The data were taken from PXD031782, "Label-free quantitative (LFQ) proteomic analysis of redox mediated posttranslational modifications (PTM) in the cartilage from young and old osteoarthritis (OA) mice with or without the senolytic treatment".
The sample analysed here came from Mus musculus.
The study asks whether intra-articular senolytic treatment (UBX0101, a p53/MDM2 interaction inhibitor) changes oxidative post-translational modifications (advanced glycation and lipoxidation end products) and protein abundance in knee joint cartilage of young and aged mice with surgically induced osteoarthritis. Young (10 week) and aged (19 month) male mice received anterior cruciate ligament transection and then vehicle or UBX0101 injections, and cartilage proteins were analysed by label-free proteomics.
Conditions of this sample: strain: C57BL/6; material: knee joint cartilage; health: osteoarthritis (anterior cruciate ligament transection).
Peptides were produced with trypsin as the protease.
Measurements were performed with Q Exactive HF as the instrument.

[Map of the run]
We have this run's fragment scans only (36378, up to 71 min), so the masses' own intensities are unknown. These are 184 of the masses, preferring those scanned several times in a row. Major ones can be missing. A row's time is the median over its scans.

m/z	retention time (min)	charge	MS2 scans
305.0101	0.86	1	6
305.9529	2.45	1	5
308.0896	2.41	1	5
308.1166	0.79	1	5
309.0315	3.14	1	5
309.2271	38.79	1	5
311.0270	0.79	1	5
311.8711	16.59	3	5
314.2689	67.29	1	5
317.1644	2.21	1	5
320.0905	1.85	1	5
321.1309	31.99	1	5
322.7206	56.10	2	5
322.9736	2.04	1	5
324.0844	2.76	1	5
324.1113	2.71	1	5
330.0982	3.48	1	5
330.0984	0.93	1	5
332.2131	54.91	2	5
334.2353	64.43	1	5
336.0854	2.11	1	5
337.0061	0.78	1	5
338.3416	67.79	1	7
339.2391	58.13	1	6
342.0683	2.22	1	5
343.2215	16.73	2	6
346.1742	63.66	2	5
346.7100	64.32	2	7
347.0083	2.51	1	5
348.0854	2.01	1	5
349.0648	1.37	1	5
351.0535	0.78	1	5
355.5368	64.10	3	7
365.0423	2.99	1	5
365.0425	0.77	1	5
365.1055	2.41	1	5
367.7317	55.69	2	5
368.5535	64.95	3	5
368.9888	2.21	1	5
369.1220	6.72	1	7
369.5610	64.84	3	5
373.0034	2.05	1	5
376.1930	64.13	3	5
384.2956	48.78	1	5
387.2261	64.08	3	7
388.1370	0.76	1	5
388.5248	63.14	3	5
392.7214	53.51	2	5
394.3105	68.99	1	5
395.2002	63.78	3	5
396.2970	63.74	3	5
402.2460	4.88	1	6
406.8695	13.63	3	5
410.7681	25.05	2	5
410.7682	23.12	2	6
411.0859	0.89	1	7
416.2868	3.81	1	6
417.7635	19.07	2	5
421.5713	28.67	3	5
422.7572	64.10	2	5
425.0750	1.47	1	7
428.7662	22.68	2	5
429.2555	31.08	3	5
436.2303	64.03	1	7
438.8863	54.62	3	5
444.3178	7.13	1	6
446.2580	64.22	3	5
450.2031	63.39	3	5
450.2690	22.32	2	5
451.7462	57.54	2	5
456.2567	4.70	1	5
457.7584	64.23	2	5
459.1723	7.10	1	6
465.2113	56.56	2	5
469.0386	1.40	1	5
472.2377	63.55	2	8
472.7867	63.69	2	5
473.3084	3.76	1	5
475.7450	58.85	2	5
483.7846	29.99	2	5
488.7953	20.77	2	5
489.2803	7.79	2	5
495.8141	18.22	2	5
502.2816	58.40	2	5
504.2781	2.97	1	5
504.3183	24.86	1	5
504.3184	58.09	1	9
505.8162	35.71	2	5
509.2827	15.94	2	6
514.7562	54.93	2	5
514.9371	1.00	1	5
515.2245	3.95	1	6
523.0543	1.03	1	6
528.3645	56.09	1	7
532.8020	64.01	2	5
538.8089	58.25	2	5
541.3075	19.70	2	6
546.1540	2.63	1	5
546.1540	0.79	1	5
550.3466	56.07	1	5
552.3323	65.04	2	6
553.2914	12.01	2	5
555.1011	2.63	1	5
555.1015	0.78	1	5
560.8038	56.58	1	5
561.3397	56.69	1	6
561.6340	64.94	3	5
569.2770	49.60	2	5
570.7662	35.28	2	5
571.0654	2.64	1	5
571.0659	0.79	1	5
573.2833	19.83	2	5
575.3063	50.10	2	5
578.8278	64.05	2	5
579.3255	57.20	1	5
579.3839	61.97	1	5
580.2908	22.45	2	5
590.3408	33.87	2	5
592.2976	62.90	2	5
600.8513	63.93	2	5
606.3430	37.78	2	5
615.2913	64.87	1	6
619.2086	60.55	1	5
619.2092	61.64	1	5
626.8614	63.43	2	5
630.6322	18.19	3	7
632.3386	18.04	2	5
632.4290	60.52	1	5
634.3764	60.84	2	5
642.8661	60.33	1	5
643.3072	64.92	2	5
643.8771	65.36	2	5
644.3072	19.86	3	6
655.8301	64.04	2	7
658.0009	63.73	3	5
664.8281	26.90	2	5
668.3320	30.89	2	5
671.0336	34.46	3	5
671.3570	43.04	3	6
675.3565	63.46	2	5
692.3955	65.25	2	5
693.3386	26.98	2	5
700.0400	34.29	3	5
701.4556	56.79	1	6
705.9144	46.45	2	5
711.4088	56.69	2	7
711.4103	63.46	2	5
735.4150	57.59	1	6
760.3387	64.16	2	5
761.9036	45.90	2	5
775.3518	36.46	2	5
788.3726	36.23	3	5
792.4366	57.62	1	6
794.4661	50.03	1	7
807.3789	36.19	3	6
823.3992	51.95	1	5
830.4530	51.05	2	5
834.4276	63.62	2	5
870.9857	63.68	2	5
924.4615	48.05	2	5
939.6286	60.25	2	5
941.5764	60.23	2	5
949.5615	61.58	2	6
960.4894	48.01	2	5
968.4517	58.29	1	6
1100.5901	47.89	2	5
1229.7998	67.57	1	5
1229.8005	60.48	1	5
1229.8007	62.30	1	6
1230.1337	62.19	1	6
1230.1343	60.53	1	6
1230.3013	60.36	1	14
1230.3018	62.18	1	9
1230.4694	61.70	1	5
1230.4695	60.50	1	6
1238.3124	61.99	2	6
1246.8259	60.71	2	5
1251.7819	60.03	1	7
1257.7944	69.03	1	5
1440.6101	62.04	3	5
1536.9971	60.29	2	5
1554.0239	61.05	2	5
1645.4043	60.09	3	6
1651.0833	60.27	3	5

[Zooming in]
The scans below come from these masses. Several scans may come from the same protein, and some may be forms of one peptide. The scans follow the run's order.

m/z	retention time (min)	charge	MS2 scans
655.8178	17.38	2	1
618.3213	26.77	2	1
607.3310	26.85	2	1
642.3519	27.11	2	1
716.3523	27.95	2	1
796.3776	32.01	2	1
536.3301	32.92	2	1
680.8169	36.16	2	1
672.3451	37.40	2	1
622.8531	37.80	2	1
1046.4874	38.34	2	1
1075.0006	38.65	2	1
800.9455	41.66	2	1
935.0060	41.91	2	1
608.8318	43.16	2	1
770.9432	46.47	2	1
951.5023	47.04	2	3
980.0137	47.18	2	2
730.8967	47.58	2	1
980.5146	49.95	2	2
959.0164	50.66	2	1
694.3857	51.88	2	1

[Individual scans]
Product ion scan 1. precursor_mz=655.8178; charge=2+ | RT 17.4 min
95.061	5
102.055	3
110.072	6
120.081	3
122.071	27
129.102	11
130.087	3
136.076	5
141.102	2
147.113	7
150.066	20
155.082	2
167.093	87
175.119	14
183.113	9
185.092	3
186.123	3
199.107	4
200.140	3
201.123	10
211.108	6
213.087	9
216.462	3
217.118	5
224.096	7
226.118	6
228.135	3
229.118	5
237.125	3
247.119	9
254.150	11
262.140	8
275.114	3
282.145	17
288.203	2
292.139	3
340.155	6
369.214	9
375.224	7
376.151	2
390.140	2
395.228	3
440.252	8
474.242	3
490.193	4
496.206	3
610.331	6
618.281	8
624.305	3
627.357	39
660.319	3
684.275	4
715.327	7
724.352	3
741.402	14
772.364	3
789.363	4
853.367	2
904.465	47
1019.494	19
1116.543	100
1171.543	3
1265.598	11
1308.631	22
Peptide: [Carbamidomethyl]-HPDYNPQNIR - 0.80; alternatively H[Carbamidomethyl]PDYNPQNIR - 0.05
From: Cathepsin G (Ctsg, P28293)
Peak annotations, taking the likeliest candidate: 110.072 immonium H, 136.076 immonium Y, 167.093 a1, 175.119 y1, 185.092 internal PD-CO, 200.140 internal NI-CO, 213.087 internal PD, 226.118 internal PQ, 228.135 internal NI, 288.203 y2, 292.139 b2, 376.151 internal PDY, 490.193 internal PDYN, 610.331 y5-NH3, 627.357 y5, 684.275 b5, 741.402 y6, 904.465 y7, 1019.494 y8, 1116.543 y9

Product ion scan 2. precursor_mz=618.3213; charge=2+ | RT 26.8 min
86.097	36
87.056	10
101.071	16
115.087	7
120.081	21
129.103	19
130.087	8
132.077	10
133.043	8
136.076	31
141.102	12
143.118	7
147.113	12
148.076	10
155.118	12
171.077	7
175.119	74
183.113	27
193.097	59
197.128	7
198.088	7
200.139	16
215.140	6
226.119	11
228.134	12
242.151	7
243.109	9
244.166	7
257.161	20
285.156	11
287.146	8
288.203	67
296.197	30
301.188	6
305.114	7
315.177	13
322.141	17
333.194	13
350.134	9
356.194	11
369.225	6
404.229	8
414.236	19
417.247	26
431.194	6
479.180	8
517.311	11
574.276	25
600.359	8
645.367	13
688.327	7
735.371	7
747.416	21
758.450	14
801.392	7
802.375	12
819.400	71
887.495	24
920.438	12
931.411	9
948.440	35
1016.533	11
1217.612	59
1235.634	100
Peptide: no reliable match

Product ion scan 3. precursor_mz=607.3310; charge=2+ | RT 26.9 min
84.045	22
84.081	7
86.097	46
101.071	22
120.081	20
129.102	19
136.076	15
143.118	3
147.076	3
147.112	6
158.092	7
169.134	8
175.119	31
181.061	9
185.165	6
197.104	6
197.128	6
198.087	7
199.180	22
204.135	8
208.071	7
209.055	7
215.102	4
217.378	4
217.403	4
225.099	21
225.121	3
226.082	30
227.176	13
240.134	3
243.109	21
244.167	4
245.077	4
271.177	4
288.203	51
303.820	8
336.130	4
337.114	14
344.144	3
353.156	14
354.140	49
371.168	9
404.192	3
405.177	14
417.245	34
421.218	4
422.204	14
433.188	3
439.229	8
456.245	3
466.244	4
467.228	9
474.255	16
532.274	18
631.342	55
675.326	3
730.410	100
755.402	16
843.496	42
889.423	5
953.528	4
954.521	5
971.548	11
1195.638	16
Peptide: QNQIVVDEIR - 0.99
From: Myeloperoxidase (Mpo, P11247)
Peak annotations: 84.045 immonium E-H2O, 86.097 immonium L/I, 101.071 a1, 158.092 y1-NH3, 175.119 y1, 215.102 internal VD, 225.099 b2-H2O, 226.082 b2-NH3, 243.109 b2, 245.077 internal DE, 271.177 y2-NH3, 288.203 y2, 344.144 internal VDE, 353.156 b3-H2O, 354.140 b3-NH3, 371.168 b3, 417.245 y3, 466.244 b4-H2O, 467.228 b4-NH3, 532.274 y4, 631.342 y5, 730.410 y6, 843.496 y7, 954.521 y8-NH3, 971.548 y8

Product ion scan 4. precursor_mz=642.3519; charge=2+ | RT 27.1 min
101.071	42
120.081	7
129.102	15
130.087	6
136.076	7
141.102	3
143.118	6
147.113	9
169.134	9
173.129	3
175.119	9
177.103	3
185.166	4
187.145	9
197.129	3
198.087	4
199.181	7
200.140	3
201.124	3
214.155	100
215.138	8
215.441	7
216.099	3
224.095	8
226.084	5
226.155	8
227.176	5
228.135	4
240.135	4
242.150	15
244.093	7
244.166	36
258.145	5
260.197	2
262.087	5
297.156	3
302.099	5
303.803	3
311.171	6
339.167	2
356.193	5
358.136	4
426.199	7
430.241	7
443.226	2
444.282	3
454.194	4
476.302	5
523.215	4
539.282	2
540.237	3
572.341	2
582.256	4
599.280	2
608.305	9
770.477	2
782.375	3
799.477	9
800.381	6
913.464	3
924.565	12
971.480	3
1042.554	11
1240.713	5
Peptide: [Carbamidomethyl]-ALNEGGLQSIPK - 0.75
From: Electron transfer flavoprotein-ubiquinone oxidoreductase, mitochondrial (Etfdh, Q921G7), if the peptide is right
Peak annotations: 101.071 a1, 129.102 y1-H2O, 130.087 y1-NH3, 147.113 y1, 173.129 internal SI-CO, 198.087 internal QS-H2O, 200.140 internal LN-CO, 201.124 internal SI, 214.155 a2, 216.099 internal QS, 226.084 internal NE-H2O, 226.155 y2-H2O, 228.135 internal LN, 242.150 b2, 244.093 internal NE, 244.166 y2, 339.167 b3-NH3, 356.193 b3, 358.136 internal NEGG, 444.282 y4, 572.341 y5, 582.256 b6-NH3, 599.280 b6, 1042.554 y10

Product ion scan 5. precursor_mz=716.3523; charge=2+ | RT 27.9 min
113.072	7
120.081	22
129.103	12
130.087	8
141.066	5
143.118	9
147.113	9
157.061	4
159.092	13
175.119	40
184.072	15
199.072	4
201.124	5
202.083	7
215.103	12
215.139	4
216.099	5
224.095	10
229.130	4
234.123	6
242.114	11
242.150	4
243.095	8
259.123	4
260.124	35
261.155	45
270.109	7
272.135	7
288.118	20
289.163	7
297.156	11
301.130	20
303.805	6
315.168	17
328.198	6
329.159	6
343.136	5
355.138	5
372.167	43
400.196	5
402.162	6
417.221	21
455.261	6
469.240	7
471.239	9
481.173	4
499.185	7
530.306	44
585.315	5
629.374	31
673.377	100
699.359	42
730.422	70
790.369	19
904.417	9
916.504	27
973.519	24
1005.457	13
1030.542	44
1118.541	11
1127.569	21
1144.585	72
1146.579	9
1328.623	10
Peptide: [Carbamidomethyl]-TENGGWTVIQNR - 0.70; alternatively TE[Carbamidomethyl]NGGWTVIQNR - 0.05
From: Fibrinogen beta chain (Fgb, Q8K0E8), if the peptide is right
Peak annotations, taking the likeliest candidate: 159.092 immonium W, 175.119 y1, 201.124 internal TV, 242.150 internal IQ, 260.124 a2, 270.109 b2-H2O, 272.135 y2-NH3, 288.118 b2, 289.163 y2, 301.130 internal GGW, 400.196 y3-NH3, 402.162 b3, 417.221 y3, 455.261 internal VIQN, 530.306 y4, 629.374 y5, 730.422 y6, 916.504 y7, 973.519 y8, 1030.542 y9, 1127.569 y10-NH3, 1144.585 y10

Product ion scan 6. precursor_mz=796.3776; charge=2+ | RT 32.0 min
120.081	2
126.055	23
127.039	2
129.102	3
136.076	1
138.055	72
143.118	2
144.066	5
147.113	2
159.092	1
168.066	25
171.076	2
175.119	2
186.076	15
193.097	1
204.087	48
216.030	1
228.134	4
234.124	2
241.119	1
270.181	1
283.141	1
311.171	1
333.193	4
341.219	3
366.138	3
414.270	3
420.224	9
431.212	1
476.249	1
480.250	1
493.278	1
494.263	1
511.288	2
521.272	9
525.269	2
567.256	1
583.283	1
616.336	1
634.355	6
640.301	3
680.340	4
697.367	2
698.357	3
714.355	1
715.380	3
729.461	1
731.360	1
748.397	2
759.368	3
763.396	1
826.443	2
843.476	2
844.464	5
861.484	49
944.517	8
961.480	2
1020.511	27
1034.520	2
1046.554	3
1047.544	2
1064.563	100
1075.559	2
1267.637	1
Peptide: LN[Glycan:HexNAc2Hex2]LTSWK - 0.90
From: Myeloperoxidase (Mpo, P11247)
Peak annotations: 129.102 y1-H2O, 138.055 HexNAc fragment, 144.066 HexNAc fragment, 147.113 y1, 159.092 immonium W, 168.066 HexNAc-2H2O, 186.076 HexNAc-H2O, 204.087 HexNAc, 228.134 b2, 333.193 y2, 341.219 b3, 366.138 HexHexNAc, 420.224 y3, 511.288 b5-H2O, 521.272 y4, 634.355 y5, 697.367 b6-H2O, 698.357 b6-NH3, 715.380 b6, 748.397 y6, 861.484 Y0, 1064.563 Y1, 1267.637 Y2

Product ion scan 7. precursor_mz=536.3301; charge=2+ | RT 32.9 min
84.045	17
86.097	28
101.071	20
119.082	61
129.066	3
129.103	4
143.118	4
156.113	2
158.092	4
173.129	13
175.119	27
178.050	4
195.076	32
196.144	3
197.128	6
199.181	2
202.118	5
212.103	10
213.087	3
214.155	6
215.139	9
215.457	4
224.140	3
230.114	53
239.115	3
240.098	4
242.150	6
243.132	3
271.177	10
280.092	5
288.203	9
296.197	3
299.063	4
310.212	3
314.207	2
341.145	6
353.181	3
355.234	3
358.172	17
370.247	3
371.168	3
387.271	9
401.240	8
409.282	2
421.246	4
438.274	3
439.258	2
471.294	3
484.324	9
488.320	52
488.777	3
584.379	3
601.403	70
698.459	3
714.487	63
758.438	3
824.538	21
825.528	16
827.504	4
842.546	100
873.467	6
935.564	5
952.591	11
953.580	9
Peptide: TQQLITVLR - 0.99
From: Cathepsin G (Ctsg, P28293)
Peak annotations: 84.045 immonium Q-NH3, 86.097 immonium L/I, 101.071 immonium Q, 158.092 y1-NH3, 175.119 y1, 197.128 internal IT-H2O, 202.118 a2, 212.103 b2-H2O, 213.087 b2-NH3, 214.155 internal QL-CO, 215.139 internal IT, 230.114 b2, 242.150 internal QL, 271.177 y2-NH3, 288.203 y2, 296.197 internal ITV-H2O, 314.207 internal ITV, 341.145 b3-NH3, 355.234 internal QLI, 358.172 b3, 370.247 y3-NH3, 387.271 y3, 471.294 y4-NH3, 488.320 y4, 584.379 y5-NH3, 601.403 y5, 714.487 y6, 824.538 y7-H2O, 842.546 y7, 952.591 y8-H2O, 953.580 y8-NH3

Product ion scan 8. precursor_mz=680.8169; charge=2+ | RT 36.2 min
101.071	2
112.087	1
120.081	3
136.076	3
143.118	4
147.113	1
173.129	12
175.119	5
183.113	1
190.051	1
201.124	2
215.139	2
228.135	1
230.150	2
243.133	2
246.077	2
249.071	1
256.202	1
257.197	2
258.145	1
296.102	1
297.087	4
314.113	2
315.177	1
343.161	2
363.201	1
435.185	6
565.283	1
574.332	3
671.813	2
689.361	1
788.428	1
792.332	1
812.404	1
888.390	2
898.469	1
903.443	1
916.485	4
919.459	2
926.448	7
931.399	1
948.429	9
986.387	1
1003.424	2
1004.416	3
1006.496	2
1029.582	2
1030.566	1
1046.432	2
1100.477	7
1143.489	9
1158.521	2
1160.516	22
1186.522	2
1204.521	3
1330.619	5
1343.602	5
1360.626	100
Peptide: SIPDNAFQSFGR + a sodium ion in place of a proton (+21.982 Da) (site open) - 0.40
From: Chondroadherin (Chad, O55226), if the peptide is right
Peak annotations: 101.071 immonium Q, 112.087 immonium R-NH3, 120.081 immonium F, 173.129 a2, 175.119 y1, 183.113 b2-H2O, 201.124 b2, 435.185 b4, 671.813 precursor-H2O++, 812.404 y7, 926.448 y8, 1046.432 y9-NH3, 1143.489 y10-NH3, 1158.521 a11, 1160.516 y10, 1186.522 b11, 1360.626 precursor

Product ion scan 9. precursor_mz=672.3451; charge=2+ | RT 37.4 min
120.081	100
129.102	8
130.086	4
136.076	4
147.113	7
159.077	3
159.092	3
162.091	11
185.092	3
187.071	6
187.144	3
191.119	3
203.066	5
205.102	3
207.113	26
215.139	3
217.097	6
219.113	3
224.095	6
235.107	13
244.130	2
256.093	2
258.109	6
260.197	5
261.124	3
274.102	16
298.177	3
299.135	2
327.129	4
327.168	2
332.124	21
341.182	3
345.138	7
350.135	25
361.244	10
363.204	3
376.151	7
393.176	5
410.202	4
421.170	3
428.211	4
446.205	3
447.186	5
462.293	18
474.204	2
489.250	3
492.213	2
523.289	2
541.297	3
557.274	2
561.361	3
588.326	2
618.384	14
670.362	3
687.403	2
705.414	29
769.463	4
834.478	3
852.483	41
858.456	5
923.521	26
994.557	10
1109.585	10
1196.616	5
Peptide: FSDAAFSGVTTLK - 0.99
From: Chondroadherin (Chad, O55226)
Peak annotations: 120.081 immonium F, 129.102 y1-H2O, 130.086 y1-NH3, 147.113 y1, 159.077 internal DA-CO, 187.071 internal DA, 187.144 internal TL-CO, 191.119 internal AF-CO, 203.066 internal SD, 207.113 a2, 215.139 internal TL, 217.097 b2-H2O, 219.113 internal AF, 235.107 b2, 244.130 internal SGV, 256.093 internal SDA-H2O, 258.109 internal DAA, 260.197 y2, 274.102 internal SDA, 332.124 b3-H2O, 345.138 internal SDAA, 350.135 b3, 361.244 y3, 393.176 a4, 421.170 b4, 462.293 y4, 492.213 b5, 561.361 y5, 618.384 y6, 687.403 y7-H2O, 705.414 y7, 834.478 y8-H2O, 852.483 y8, 923.521 y9, 994.557 y10, 1109.585 y11, 1196.616 y12

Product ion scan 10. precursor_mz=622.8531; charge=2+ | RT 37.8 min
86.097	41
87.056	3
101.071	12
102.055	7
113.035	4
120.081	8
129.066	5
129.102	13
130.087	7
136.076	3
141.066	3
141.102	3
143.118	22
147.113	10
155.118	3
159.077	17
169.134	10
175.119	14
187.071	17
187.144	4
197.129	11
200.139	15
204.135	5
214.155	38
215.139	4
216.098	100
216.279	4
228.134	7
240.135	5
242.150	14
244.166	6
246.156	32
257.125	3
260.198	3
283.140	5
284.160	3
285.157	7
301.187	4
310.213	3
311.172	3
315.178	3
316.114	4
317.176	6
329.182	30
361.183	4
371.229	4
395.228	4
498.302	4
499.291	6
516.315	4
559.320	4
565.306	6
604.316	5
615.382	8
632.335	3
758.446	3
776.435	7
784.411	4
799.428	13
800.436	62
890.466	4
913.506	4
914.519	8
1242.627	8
Peptide: [Carbamidomethyl]-ALINPANVTFK - 0.70
From: Acyl-protein thioesterase 1 (Lypla1, P97823), if the peptide is right
Peak annotations: 86.097 immonium L/I, 87.056 immonium N, 101.071 a1, 120.081 immonium F, 129.066 b1, 129.102 y1-H2O, 130.087 y1-NH3, 147.113 y1, 214.155 a2, 242.150 b2, 283.140 internal NPA, 285.157 internal ANV, 395.228 y3, 776.435 y7, 890.466 y8

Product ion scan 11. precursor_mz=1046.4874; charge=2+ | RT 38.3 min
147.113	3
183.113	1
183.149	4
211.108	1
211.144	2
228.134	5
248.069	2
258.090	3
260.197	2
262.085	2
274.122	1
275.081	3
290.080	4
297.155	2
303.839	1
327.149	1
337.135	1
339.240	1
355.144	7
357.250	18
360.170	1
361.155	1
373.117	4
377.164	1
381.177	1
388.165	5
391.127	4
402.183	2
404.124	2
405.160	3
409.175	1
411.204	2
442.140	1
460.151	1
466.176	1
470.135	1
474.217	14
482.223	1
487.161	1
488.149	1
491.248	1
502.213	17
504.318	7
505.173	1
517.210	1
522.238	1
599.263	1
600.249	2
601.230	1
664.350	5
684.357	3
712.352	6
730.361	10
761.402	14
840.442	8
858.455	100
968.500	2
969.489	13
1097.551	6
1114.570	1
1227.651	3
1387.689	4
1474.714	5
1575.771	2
Peptide: LNC[Carbamidomethyl]ETSC[Carbamidomethyl]LQQPPC[Carbamidomethyl]FPLK - 0.99
From: Myeloperoxidase (Mpo, P11247)
Peak annotations: 147.113 y1, 183.149 internal PL-CO, 211.108 b2-NH3, 211.144 internal PL, 228.134 b2, 248.069 internal SC[Carbamidomethyl], 258.090 internal PC[Carbamidomethyl], 260.197 y2, 262.085 internal C[Carbamidomethyl]E-CO, 274.122 internal C[Carbamidomethyl]L, 275.081 internal NC[Carbamidomethyl], 290.080 internal C[Carbamidomethyl]E, 339.240 y3-H2O, 355.144 internal PPC[Carbamidomethyl], 357.250 y3, 360.170 a3, 361.155 internal SC[Carbamidomethyl]L, 373.117 internal C[Carbamidomethyl]ET-H2O, 388.165 b3, 391.127 internal C[Carbamidomethyl]ET, 402.183 internal C[Carbamidomethyl]LQ, 404.124 internal NC[Carbamidomethyl]E, 405.160 internal PC[Carbamidomethyl]F, 502.213 internal PPC[Carbamidomethyl]F, 504.318 y4, 505.173 internal NC[Carbamidomethyl]ET, 517.210 b4, 599.263 internal PPC[Carbamidomethyl]FP, 600.249 b5-H2O, 601.230 b5-NH3, 664.350 y5, 712.352 internal PPC[Carbamidomethyl]FPL, 761.402 y6, 858.455 y7, 969.489 y8-NH3, 1097.551 y9-NH3, 1114.570 y9, 1227.651 y10, 1387.689 y11, 1474.714 y12, 1575.771 y13

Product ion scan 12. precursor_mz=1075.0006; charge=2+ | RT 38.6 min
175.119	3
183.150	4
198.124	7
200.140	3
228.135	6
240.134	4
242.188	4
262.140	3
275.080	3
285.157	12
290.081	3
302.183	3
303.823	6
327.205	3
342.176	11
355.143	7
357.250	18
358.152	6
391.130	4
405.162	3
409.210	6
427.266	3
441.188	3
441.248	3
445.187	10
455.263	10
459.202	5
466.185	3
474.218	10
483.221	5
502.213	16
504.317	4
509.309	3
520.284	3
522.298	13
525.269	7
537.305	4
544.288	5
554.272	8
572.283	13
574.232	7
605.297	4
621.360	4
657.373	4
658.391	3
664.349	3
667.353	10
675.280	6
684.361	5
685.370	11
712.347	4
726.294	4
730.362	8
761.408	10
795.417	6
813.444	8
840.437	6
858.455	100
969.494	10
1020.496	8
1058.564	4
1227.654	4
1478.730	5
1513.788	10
Against scan 11, the neutral mass is about 57.03 Da heavier. Recurring here: scan 11's y3, y4, y5, y6, y7 and y10. Moved by the same mass: scan 11's b2 to 285.157 (b3 here), b3 to 445.187 (b4 here), b4 to 574.232 (b5 here).
Peptide: GLNC[Carbamidomethyl]ETSC[Carbamidomethyl]LQQPPC[Carbamidomethyl]FPLK - 0.99
From: Myeloperoxidase (Mpo, P11247)
Peak annotations: 242.188 y2-H2O, 285.157 b3, 355.143 internal PPC[Carbamidomethyl], 357.250 y3, 391.130 internal C[Carbamidomethyl]ET, 405.162 internal PC[Carbamidomethyl]F, 445.187 b4, 502.213 internal PPC[Carbamidomethyl]F, 504.317 y4, 574.232 b5, 664.349 y5, 675.280 b6, 712.347 internal PPC[Carbamidomethyl]FPL, 761.408 y6, 858.455 y7, 969.494 y8-NH3, 1227.654 y10

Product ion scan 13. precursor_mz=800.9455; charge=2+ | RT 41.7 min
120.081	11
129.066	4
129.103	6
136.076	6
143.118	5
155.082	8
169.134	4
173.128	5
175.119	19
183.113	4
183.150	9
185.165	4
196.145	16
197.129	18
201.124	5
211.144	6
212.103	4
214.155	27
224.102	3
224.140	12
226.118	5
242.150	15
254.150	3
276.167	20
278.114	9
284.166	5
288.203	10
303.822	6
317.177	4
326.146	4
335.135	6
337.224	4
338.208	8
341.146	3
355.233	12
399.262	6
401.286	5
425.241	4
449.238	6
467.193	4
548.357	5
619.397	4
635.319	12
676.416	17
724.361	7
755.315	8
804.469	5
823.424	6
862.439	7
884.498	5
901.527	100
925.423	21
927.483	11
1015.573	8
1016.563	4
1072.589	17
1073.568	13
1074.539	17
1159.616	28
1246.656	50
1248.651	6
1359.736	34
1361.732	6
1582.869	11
Peptide: QLLSSGNPQGAFLIR - 0.99
From: Tyrosine-protein kinase Fgr (Fgr, P14234)
Peak annotations: 120.081 immonium F, 129.066 internal GA, 173.128 internal LS-CO, 175.119 y1, 183.113 internal LS-H2O, 201.124 internal LS, 212.103 internal NP, 214.155 a2, 224.140 b2-H2O, 226.118 internal PQ, 242.150 b2, 288.203 y2, 337.224 b3-H2O, 338.208 b3-NH3, 355.233 b3, 401.286 y3, 425.241 b4-NH3, 548.357 y4, 619.397 y5, 676.416 y6, 804.469 y7, 884.498 y8-NH3, 901.527 y8, 1015.573 y9, 1072.589 y10, 1159.616 y11, 1246.656 y12, 1359.736 y13

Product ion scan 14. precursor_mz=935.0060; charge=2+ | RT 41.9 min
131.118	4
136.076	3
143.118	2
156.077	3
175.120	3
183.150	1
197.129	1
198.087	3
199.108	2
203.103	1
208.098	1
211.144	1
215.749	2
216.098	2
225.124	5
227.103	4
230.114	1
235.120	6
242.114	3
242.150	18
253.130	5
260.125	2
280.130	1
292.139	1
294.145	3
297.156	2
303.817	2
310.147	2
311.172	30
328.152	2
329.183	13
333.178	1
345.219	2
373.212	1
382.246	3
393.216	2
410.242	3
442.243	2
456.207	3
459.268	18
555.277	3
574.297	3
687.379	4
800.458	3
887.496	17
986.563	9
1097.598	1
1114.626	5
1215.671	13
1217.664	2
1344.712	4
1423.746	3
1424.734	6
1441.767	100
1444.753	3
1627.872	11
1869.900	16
Peptide: LQSVPETQVSILDNGLR - 0.99
From: Cytochrome b-c1 complex subunit 1, mitochondrial (Uqcrc1, Q9CZ13)
Peak annotations: 175.120 y1, 197.129 internal VP, 198.087 internal QS-H2O, 199.108 internal PE-CO, 216.098 internal QS, 225.124 b2-NH3, 227.103 internal PE, 230.114 internal TQ, 242.150 b2, 311.172 b3-H2O, 328.152 internal PET, 329.183 b3, 410.242 b4-H2O, 442.243 y4-NH3, 456.207 internal PETQ, 459.268 y4, 555.277 internal PETQV, 574.297 y5, 687.379 y6, 800.458 y7, 887.496 y8, 986.563 y9, 1097.598 y10-NH3, 1114.626 y10, 1215.671 y11, 1344.712 y12, 1423.746 y13-H2O, 1424.734 y13-NH3, 1441.767 y13, 1627.872 y15

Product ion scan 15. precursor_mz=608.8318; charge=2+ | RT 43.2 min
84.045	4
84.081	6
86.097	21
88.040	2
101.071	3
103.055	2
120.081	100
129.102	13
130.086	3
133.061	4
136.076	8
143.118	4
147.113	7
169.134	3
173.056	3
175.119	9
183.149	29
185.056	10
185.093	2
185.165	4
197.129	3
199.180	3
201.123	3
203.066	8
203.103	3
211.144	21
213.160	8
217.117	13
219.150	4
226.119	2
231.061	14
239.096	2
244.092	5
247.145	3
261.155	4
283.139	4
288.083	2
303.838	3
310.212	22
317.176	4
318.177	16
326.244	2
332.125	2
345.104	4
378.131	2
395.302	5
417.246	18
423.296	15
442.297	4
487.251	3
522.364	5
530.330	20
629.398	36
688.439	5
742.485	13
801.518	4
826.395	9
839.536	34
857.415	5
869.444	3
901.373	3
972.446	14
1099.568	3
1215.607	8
Peptide: DDFPIVLVGNK - 0.99
From: Ras-related protein R-Ras (Rras, P10833)
Peak annotations: 84.081 immonium K-NH3, 86.097 immonium L/I, 88.040 a1, 120.081 immonium F, 129.102 y1-H2O, 130.086 y1-NH3, 147.113 y1, 183.149 internal PI-CO, 185.165 internal IV-CO, 203.066 a2, 211.144 internal PI, 213.160 internal IV, 231.061 b2, 261.155 y2, 310.212 internal PIV, 318.177 y3, 326.244 internal IVL, 378.131 b3, 417.246 y4, 423.296 internal PIVL, 522.364 internal PIVLV, 530.330 y5, 629.398 y6, 742.485 y7, 839.536 y8

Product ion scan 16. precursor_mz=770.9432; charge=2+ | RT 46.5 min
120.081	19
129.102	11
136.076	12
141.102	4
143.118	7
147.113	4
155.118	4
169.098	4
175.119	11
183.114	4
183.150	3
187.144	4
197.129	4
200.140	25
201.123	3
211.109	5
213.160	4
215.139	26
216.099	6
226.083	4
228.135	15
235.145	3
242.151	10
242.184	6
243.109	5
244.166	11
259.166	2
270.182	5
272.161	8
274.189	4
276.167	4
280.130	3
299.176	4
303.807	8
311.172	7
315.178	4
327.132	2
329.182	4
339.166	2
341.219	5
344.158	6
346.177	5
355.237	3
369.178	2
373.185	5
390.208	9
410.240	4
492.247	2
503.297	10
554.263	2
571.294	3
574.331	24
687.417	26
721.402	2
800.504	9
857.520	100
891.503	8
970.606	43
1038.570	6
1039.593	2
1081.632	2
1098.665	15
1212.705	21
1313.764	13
Peptide: NLTNQLGLLAINTR - 0.99
From: Myeloperoxidase (Mpo, P11247)
Peak annotations: 175.119 y1, 187.144 internal LT-CO, 197.129 internal LT-H2O, 200.140 a2, 211.109 b2-NH3, 215.139 internal LT, 216.099 internal TN, 228.135 b2, 242.151 internal QL, 243.109 internal NQ, 276.167 y2, 311.172 b3-H2O, 329.182 b3, 344.158 internal TNQ, 355.237 internal GLLA, 373.185 y3-NH3, 390.208 y3, 503.297 y4, 554.263 b5-NH3, 574.331 y5, 687.417 y6, 800.504 y7, 857.520 y8, 970.606 y9, 1081.632 y10-NH3, 1098.665 y10, 1212.705 y11, 1313.764 y12

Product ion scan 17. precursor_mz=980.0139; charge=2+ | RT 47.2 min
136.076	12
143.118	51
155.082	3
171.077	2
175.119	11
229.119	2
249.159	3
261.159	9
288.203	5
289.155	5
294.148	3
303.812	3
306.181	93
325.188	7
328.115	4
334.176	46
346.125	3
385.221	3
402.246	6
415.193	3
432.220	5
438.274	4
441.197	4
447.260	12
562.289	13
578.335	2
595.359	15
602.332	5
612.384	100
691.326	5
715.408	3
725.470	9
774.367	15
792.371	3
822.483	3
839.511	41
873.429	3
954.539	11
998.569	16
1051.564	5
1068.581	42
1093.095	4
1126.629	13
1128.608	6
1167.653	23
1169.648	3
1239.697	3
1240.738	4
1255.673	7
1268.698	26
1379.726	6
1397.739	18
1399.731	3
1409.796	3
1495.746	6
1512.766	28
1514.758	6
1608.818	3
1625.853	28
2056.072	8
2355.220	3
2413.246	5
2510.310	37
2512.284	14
Peptide: [Carbamidomethyl]-LYIDETVNDNIPLNLR - 0.70
From: Fibrinogen beta chain (Fgb, Q8K0E8), if the peptide is right
Peak annotations: 136.076 immonium Y, 143.118 a1, 175.119 y1, 229.119 internal ID, 288.203 y2, 306.181 a2, 325.188 internal NIP, 328.115 internal DET-H2O, 334.176 b2, 346.125 internal DET, 385.221 y3-NH3, 402.246 y3, 438.274 internal NIPL, 447.260 b3, 562.289 b4, 595.359 y5-NH3, 612.384 y5, 691.326 b5, 725.470 y6, 774.367 b6-H2O, 792.371 b6, 822.483 y7-NH3, 839.511 y7, 873.429 b7-H2O, 954.539 y8, 1051.564 y9-NH3, 1068.581 y9, 1167.653 y10, 1268.698 y11, 1379.726 y12-H2O, 1397.739 y12, 1495.746 y13-NH3, 1512.766 y13, 1608.818 y14-NH3, 1625.853 y14

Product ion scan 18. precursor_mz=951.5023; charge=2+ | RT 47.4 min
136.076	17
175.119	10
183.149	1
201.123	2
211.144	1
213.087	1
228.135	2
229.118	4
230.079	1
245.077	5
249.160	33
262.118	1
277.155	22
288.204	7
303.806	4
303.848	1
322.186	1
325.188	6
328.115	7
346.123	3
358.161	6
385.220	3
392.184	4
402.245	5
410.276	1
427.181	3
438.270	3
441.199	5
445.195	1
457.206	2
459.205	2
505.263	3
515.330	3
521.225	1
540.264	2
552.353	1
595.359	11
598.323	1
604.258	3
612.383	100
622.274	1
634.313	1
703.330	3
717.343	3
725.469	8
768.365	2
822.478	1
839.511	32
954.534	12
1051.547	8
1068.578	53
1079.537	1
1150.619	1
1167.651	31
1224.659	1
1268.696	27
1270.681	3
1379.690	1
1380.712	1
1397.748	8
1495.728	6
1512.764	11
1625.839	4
Peptide: LYIDETVNDNIPLNLR - 0.99
From: Fibrinogen beta chain (Fgb, Q8K0E8)
Peak annotations: 136.076 immonium Y, 175.119 y1, 183.149 internal IP-CO, 201.123 internal TV, 211.144 internal IP, 228.135 internal NI, 229.118 internal ID, 230.079 internal ND, 245.077 internal DE, 249.160 a2, 277.155 b2, 288.204 y2, 325.188 internal NIP, 328.115 internal DET-H2O, 346.123 internal DET, 358.161 internal IDE, 385.220 y3-NH3, 392.184 internal YID, 402.245 y3, 438.270 internal NIPL, 445.195 internal DETV, 457.206 internal NDNI, 505.263 b4, 515.330 y4, 521.225 internal YIDE, 595.359 y5-NH3, 612.383 y5, 634.313 b5, 717.343 b6-H2O, 725.469 y6, 822.478 y7-NH3, 839.511 y7, 954.534 y8, 1051.547 y9-NH3, 1068.578 y9, 1150.619 y10-NH3, 1167.651 y10, 1268.696 y11, 1380.712 y12-NH3, 1397.748 y12, 1495.728 y13-NH3, 1512.764 y13, 1625.839 y14

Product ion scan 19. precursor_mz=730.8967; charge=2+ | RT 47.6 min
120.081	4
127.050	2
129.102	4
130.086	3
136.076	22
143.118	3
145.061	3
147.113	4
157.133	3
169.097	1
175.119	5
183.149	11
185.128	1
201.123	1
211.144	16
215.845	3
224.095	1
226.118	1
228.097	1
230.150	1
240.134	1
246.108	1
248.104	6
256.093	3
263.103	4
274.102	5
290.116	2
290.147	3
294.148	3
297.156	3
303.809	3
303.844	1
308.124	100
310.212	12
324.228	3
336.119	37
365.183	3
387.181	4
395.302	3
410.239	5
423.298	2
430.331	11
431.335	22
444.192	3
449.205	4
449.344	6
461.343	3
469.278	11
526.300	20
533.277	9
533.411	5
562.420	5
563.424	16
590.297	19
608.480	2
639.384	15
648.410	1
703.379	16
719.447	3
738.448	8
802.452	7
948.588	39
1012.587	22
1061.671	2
Peptide: [Carbamidomethyl]-DYLPLVLGPAAM[Oxidation]K - 0.70
From: Myeloperoxidase (Mpo, P11247), if the peptide is right
Peak annotations: 129.102 y1-H2O, 130.086 y1-NH3, 136.076 immonium Y, 145.061 a1, 147.113 y1, 169.097 internal PA, 183.149 internal LP-CO, 211.144 internal LP, 226.118 internal GPA, 230.150 y2-CH4SO, 240.134 internal PAA, 290.116 internal AAM[Oxidation], 294.148 y2, 297.156 internal GPAA, 308.124 a2, 310.212 internal PLV, 324.228 internal LPL, 336.119 b2, 365.183 y3, 423.298 internal LPLV, 449.205 b3, 469.278 y5-CH4SO, 526.300 y6-CH4SO, 533.277 y5, 590.297 y6, 639.384 y7-CH4SO, 703.379 y7, 738.448 y8-CH4SO, 802.452 y8, 948.588 y10-CH4SO, 1012.587 y10, 1061.671 y11-CH4SO

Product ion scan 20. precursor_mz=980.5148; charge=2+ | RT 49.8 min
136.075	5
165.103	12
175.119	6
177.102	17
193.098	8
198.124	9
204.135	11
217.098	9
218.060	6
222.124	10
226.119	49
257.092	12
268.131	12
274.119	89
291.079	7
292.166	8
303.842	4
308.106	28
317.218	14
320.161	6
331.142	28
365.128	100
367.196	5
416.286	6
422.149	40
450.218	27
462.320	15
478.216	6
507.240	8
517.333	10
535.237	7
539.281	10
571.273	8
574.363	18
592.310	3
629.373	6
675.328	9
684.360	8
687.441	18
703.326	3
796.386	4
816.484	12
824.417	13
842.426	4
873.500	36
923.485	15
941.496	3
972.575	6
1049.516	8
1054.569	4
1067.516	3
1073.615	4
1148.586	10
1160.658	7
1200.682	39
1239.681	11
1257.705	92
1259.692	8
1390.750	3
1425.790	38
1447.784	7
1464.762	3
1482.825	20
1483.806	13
Peptide: unknown

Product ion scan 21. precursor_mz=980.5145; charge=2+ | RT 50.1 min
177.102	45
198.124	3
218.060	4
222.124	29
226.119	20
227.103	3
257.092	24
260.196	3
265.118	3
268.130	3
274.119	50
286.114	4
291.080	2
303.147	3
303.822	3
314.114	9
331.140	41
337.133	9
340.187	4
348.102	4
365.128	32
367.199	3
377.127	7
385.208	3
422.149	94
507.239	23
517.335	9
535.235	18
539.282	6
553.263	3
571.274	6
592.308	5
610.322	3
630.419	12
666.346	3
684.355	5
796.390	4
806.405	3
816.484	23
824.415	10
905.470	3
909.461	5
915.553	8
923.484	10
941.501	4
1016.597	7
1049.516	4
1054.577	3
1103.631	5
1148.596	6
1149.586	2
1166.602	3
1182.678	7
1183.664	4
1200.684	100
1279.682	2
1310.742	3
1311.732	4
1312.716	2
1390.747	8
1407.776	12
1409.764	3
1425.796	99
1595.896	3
Peptide: [Carbamidomethyl]-FC[Carbamidomethyl]GLPQPSTVGELGTVLK - 0.90
From: Myeloperoxidase (Mpo, P11247)
Peak annotations: 177.102 a1, 198.124 internal PQ-CO, 218.060 internal C[Carbamidomethyl]G, 226.119 internal PQ, 260.196 y2, 337.133 a2, 365.128 b2, 385.208 internal PSTV, 422.149 b3, 507.239 a4, 517.335 y5, 535.235 b4, 571.274 internal PSTVGE, 610.322 internal PQPSTV, 630.419 y6, 816.484 y8, 915.553 y9, 1016.597 y10, 1103.631 y11, 1182.678 y12-H2O, 1183.664 y12-NH3, 1200.684 y12, 1310.742 y13-H2O, 1407.776 y14-H2O, 1425.796 y14, 1595.896 y16

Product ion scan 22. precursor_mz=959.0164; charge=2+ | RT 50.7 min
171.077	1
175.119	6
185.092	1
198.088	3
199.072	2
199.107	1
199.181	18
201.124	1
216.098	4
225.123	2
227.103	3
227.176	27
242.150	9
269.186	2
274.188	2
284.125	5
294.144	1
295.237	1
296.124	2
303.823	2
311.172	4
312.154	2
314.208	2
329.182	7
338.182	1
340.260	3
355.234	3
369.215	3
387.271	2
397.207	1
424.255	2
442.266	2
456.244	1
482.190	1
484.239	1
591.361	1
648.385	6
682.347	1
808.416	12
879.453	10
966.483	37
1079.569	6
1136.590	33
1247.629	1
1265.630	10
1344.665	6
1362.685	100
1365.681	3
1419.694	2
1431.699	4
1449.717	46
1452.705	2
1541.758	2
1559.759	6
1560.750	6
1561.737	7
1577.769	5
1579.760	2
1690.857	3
Peptide: LLIQSPEGLSAC[Carbamidomethyl]GGFLVR - 0.99
From: Cathepsin G (Ctsg, P28293)
Peak annotations: 175.119 y1, 185.092 internal SP, 198.088 internal QS-H2O, 199.107 internal PE-CO, 199.181 a2, 201.124 internal LS, 216.098 internal QS, 227.103 internal PE, 227.176 b2, 242.150 internal IQ, 274.188 y2, 284.125 internal PEG, 311.172 internal IQS-H2O, 329.182 internal IQS, 340.260 b3, 355.234 internal LIQ, 387.271 y3, 397.207 internal PEGL, 442.266 internal LIQS, 484.239 internal PEGLS, 591.361 y5, 648.385 y6, 808.416 y7, 879.453 y8, 966.483 y9, 1079.569 y10, 1136.590 y11, 1247.629 y12-H2O, 1265.630 y12, 1344.665 y13-H2O, 1362.685 y13, 1365.681 b14-H2O, 1431.699 y14-H2O, 1449.717 y14, 1559.759 y15-H2O, 1560.750 y15-NH3, 1577.769 y15, 1690.857 y16

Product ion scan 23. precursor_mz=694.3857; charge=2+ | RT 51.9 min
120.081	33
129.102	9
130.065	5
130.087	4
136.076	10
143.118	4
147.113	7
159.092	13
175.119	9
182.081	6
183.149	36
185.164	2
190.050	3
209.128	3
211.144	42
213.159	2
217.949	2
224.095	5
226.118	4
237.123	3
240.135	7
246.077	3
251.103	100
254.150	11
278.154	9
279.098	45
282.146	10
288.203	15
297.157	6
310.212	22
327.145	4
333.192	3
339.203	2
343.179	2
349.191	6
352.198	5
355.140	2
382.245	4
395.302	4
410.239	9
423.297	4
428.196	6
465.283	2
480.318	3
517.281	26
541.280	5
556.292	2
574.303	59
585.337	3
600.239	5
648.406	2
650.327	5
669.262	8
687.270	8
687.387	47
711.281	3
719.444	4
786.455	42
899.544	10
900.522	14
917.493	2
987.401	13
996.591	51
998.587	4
Peptide: DYLPLVLGPAAMK - 0.99
From: Myeloperoxidase (Mpo, P11247)
Peak annotations: 129.102 y1-H2O, 130.087 y1-NH3, 136.076 immonium Y, 147.113 y1, 183.149 internal LP-CO, 185.164 internal LV-CO, 211.144 internal LP, 213.159 internal LV, 226.118 internal GPA, 240.135 internal PAA, 251.103 a2, 278.154 y2, 279.098 b2, 297.157 internal GPAA, 310.212 internal PLV, 339.203 internal LGPA, 349.191 y3, 423.297 internal LPLV, 480.318 internal PLVLG, 517.281 y5, 574.303 y6, 687.387 y7, 786.455 y8, 899.544 y9, 996.591 y10

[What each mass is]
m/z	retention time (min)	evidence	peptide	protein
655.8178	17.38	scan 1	[Carbamidomethyl]-HPDYNPQNIR (site uncertain)	Ctsg
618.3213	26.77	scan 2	unassigned	-
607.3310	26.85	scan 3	QNQIVVDEIR	Mpo
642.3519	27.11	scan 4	[Carbamidomethyl]-ALNEGGLQSIPK (uncertain)	Etfdh, if the peptide is right
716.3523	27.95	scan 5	[Carbamidomethyl]-TENGGWTVIQNR (uncertain)	Fgb, if the peptide is right
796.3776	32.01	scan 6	LN[Glycan:HexNAc2Hex2]LTSWK	Mpo
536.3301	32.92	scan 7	TQQLITVLR	Ctsg
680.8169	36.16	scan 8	SIPDNAFQSFGR, carrying a sodium ion in place of a proton (+21.982 Da) at an undetermined site (only a guess)	Chad, if the peptide is right
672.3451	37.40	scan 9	FSDAAFSGVTTLK	Chad
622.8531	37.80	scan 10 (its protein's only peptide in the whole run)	[Carbamidomethyl]-ALINPANVTFK (uncertain)	Lypla1, if the peptide is right (rests on one peptide)
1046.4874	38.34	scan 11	LNC[Carbamidomethyl]ETSC[Carbamidomethyl]LQQPPC[Carbamidomethyl]FPLK	Mpo
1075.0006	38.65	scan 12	GLNC[Carbamidomethyl]ETSC[Carbamidomethyl]LQQPPC[Carbamidomethyl]FPLK	Mpo
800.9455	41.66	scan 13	QLLSSGNPQGAFLIR	Fgr
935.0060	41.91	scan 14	LQSVPETQVSILDNGLR	Uqcrc1
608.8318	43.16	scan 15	DDFPIVLVGNK	Rras
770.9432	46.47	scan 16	NLTNQLGLLAINTR	Mpo
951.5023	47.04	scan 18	LYIDETVNDNIPLNLR	Fgb
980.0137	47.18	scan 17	[Carbamidomethyl]-LYIDETVNDNIPLNLR (uncertain)	Fgb, if the peptide is right
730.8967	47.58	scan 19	[Carbamidomethyl]-DYLPLVLGPAAM[Oxidation]K (uncertain)	Mpo, if the peptide is right
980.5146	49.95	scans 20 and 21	[Carbamidomethyl]-FC[Carbamidomethyl]GLPQPSTVGELGTVLK	Mpo
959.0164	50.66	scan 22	LLIQSPEGLSAC[Carbamidomethyl]GGFLVR	Ctsg
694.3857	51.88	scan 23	DYLPLVLGPAAMK	Mpo

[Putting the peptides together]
- Scans 1, 7 and 22: 3 peptides of Cathepsin G (Ctsg, P28293). These scans cover residues 38-55, 85-93 and 97-106 of its 261 residues.
- Scans 3, 6, 11, 12, 16, 21 and 23: 7 peptides of Myeloperoxidase (Mpo, P11247). These scans cover residues 252-269, 329-342, 435-447, 534-543, 579-596 and 710-716 of its 718 residues. Scan 19 may belong here too.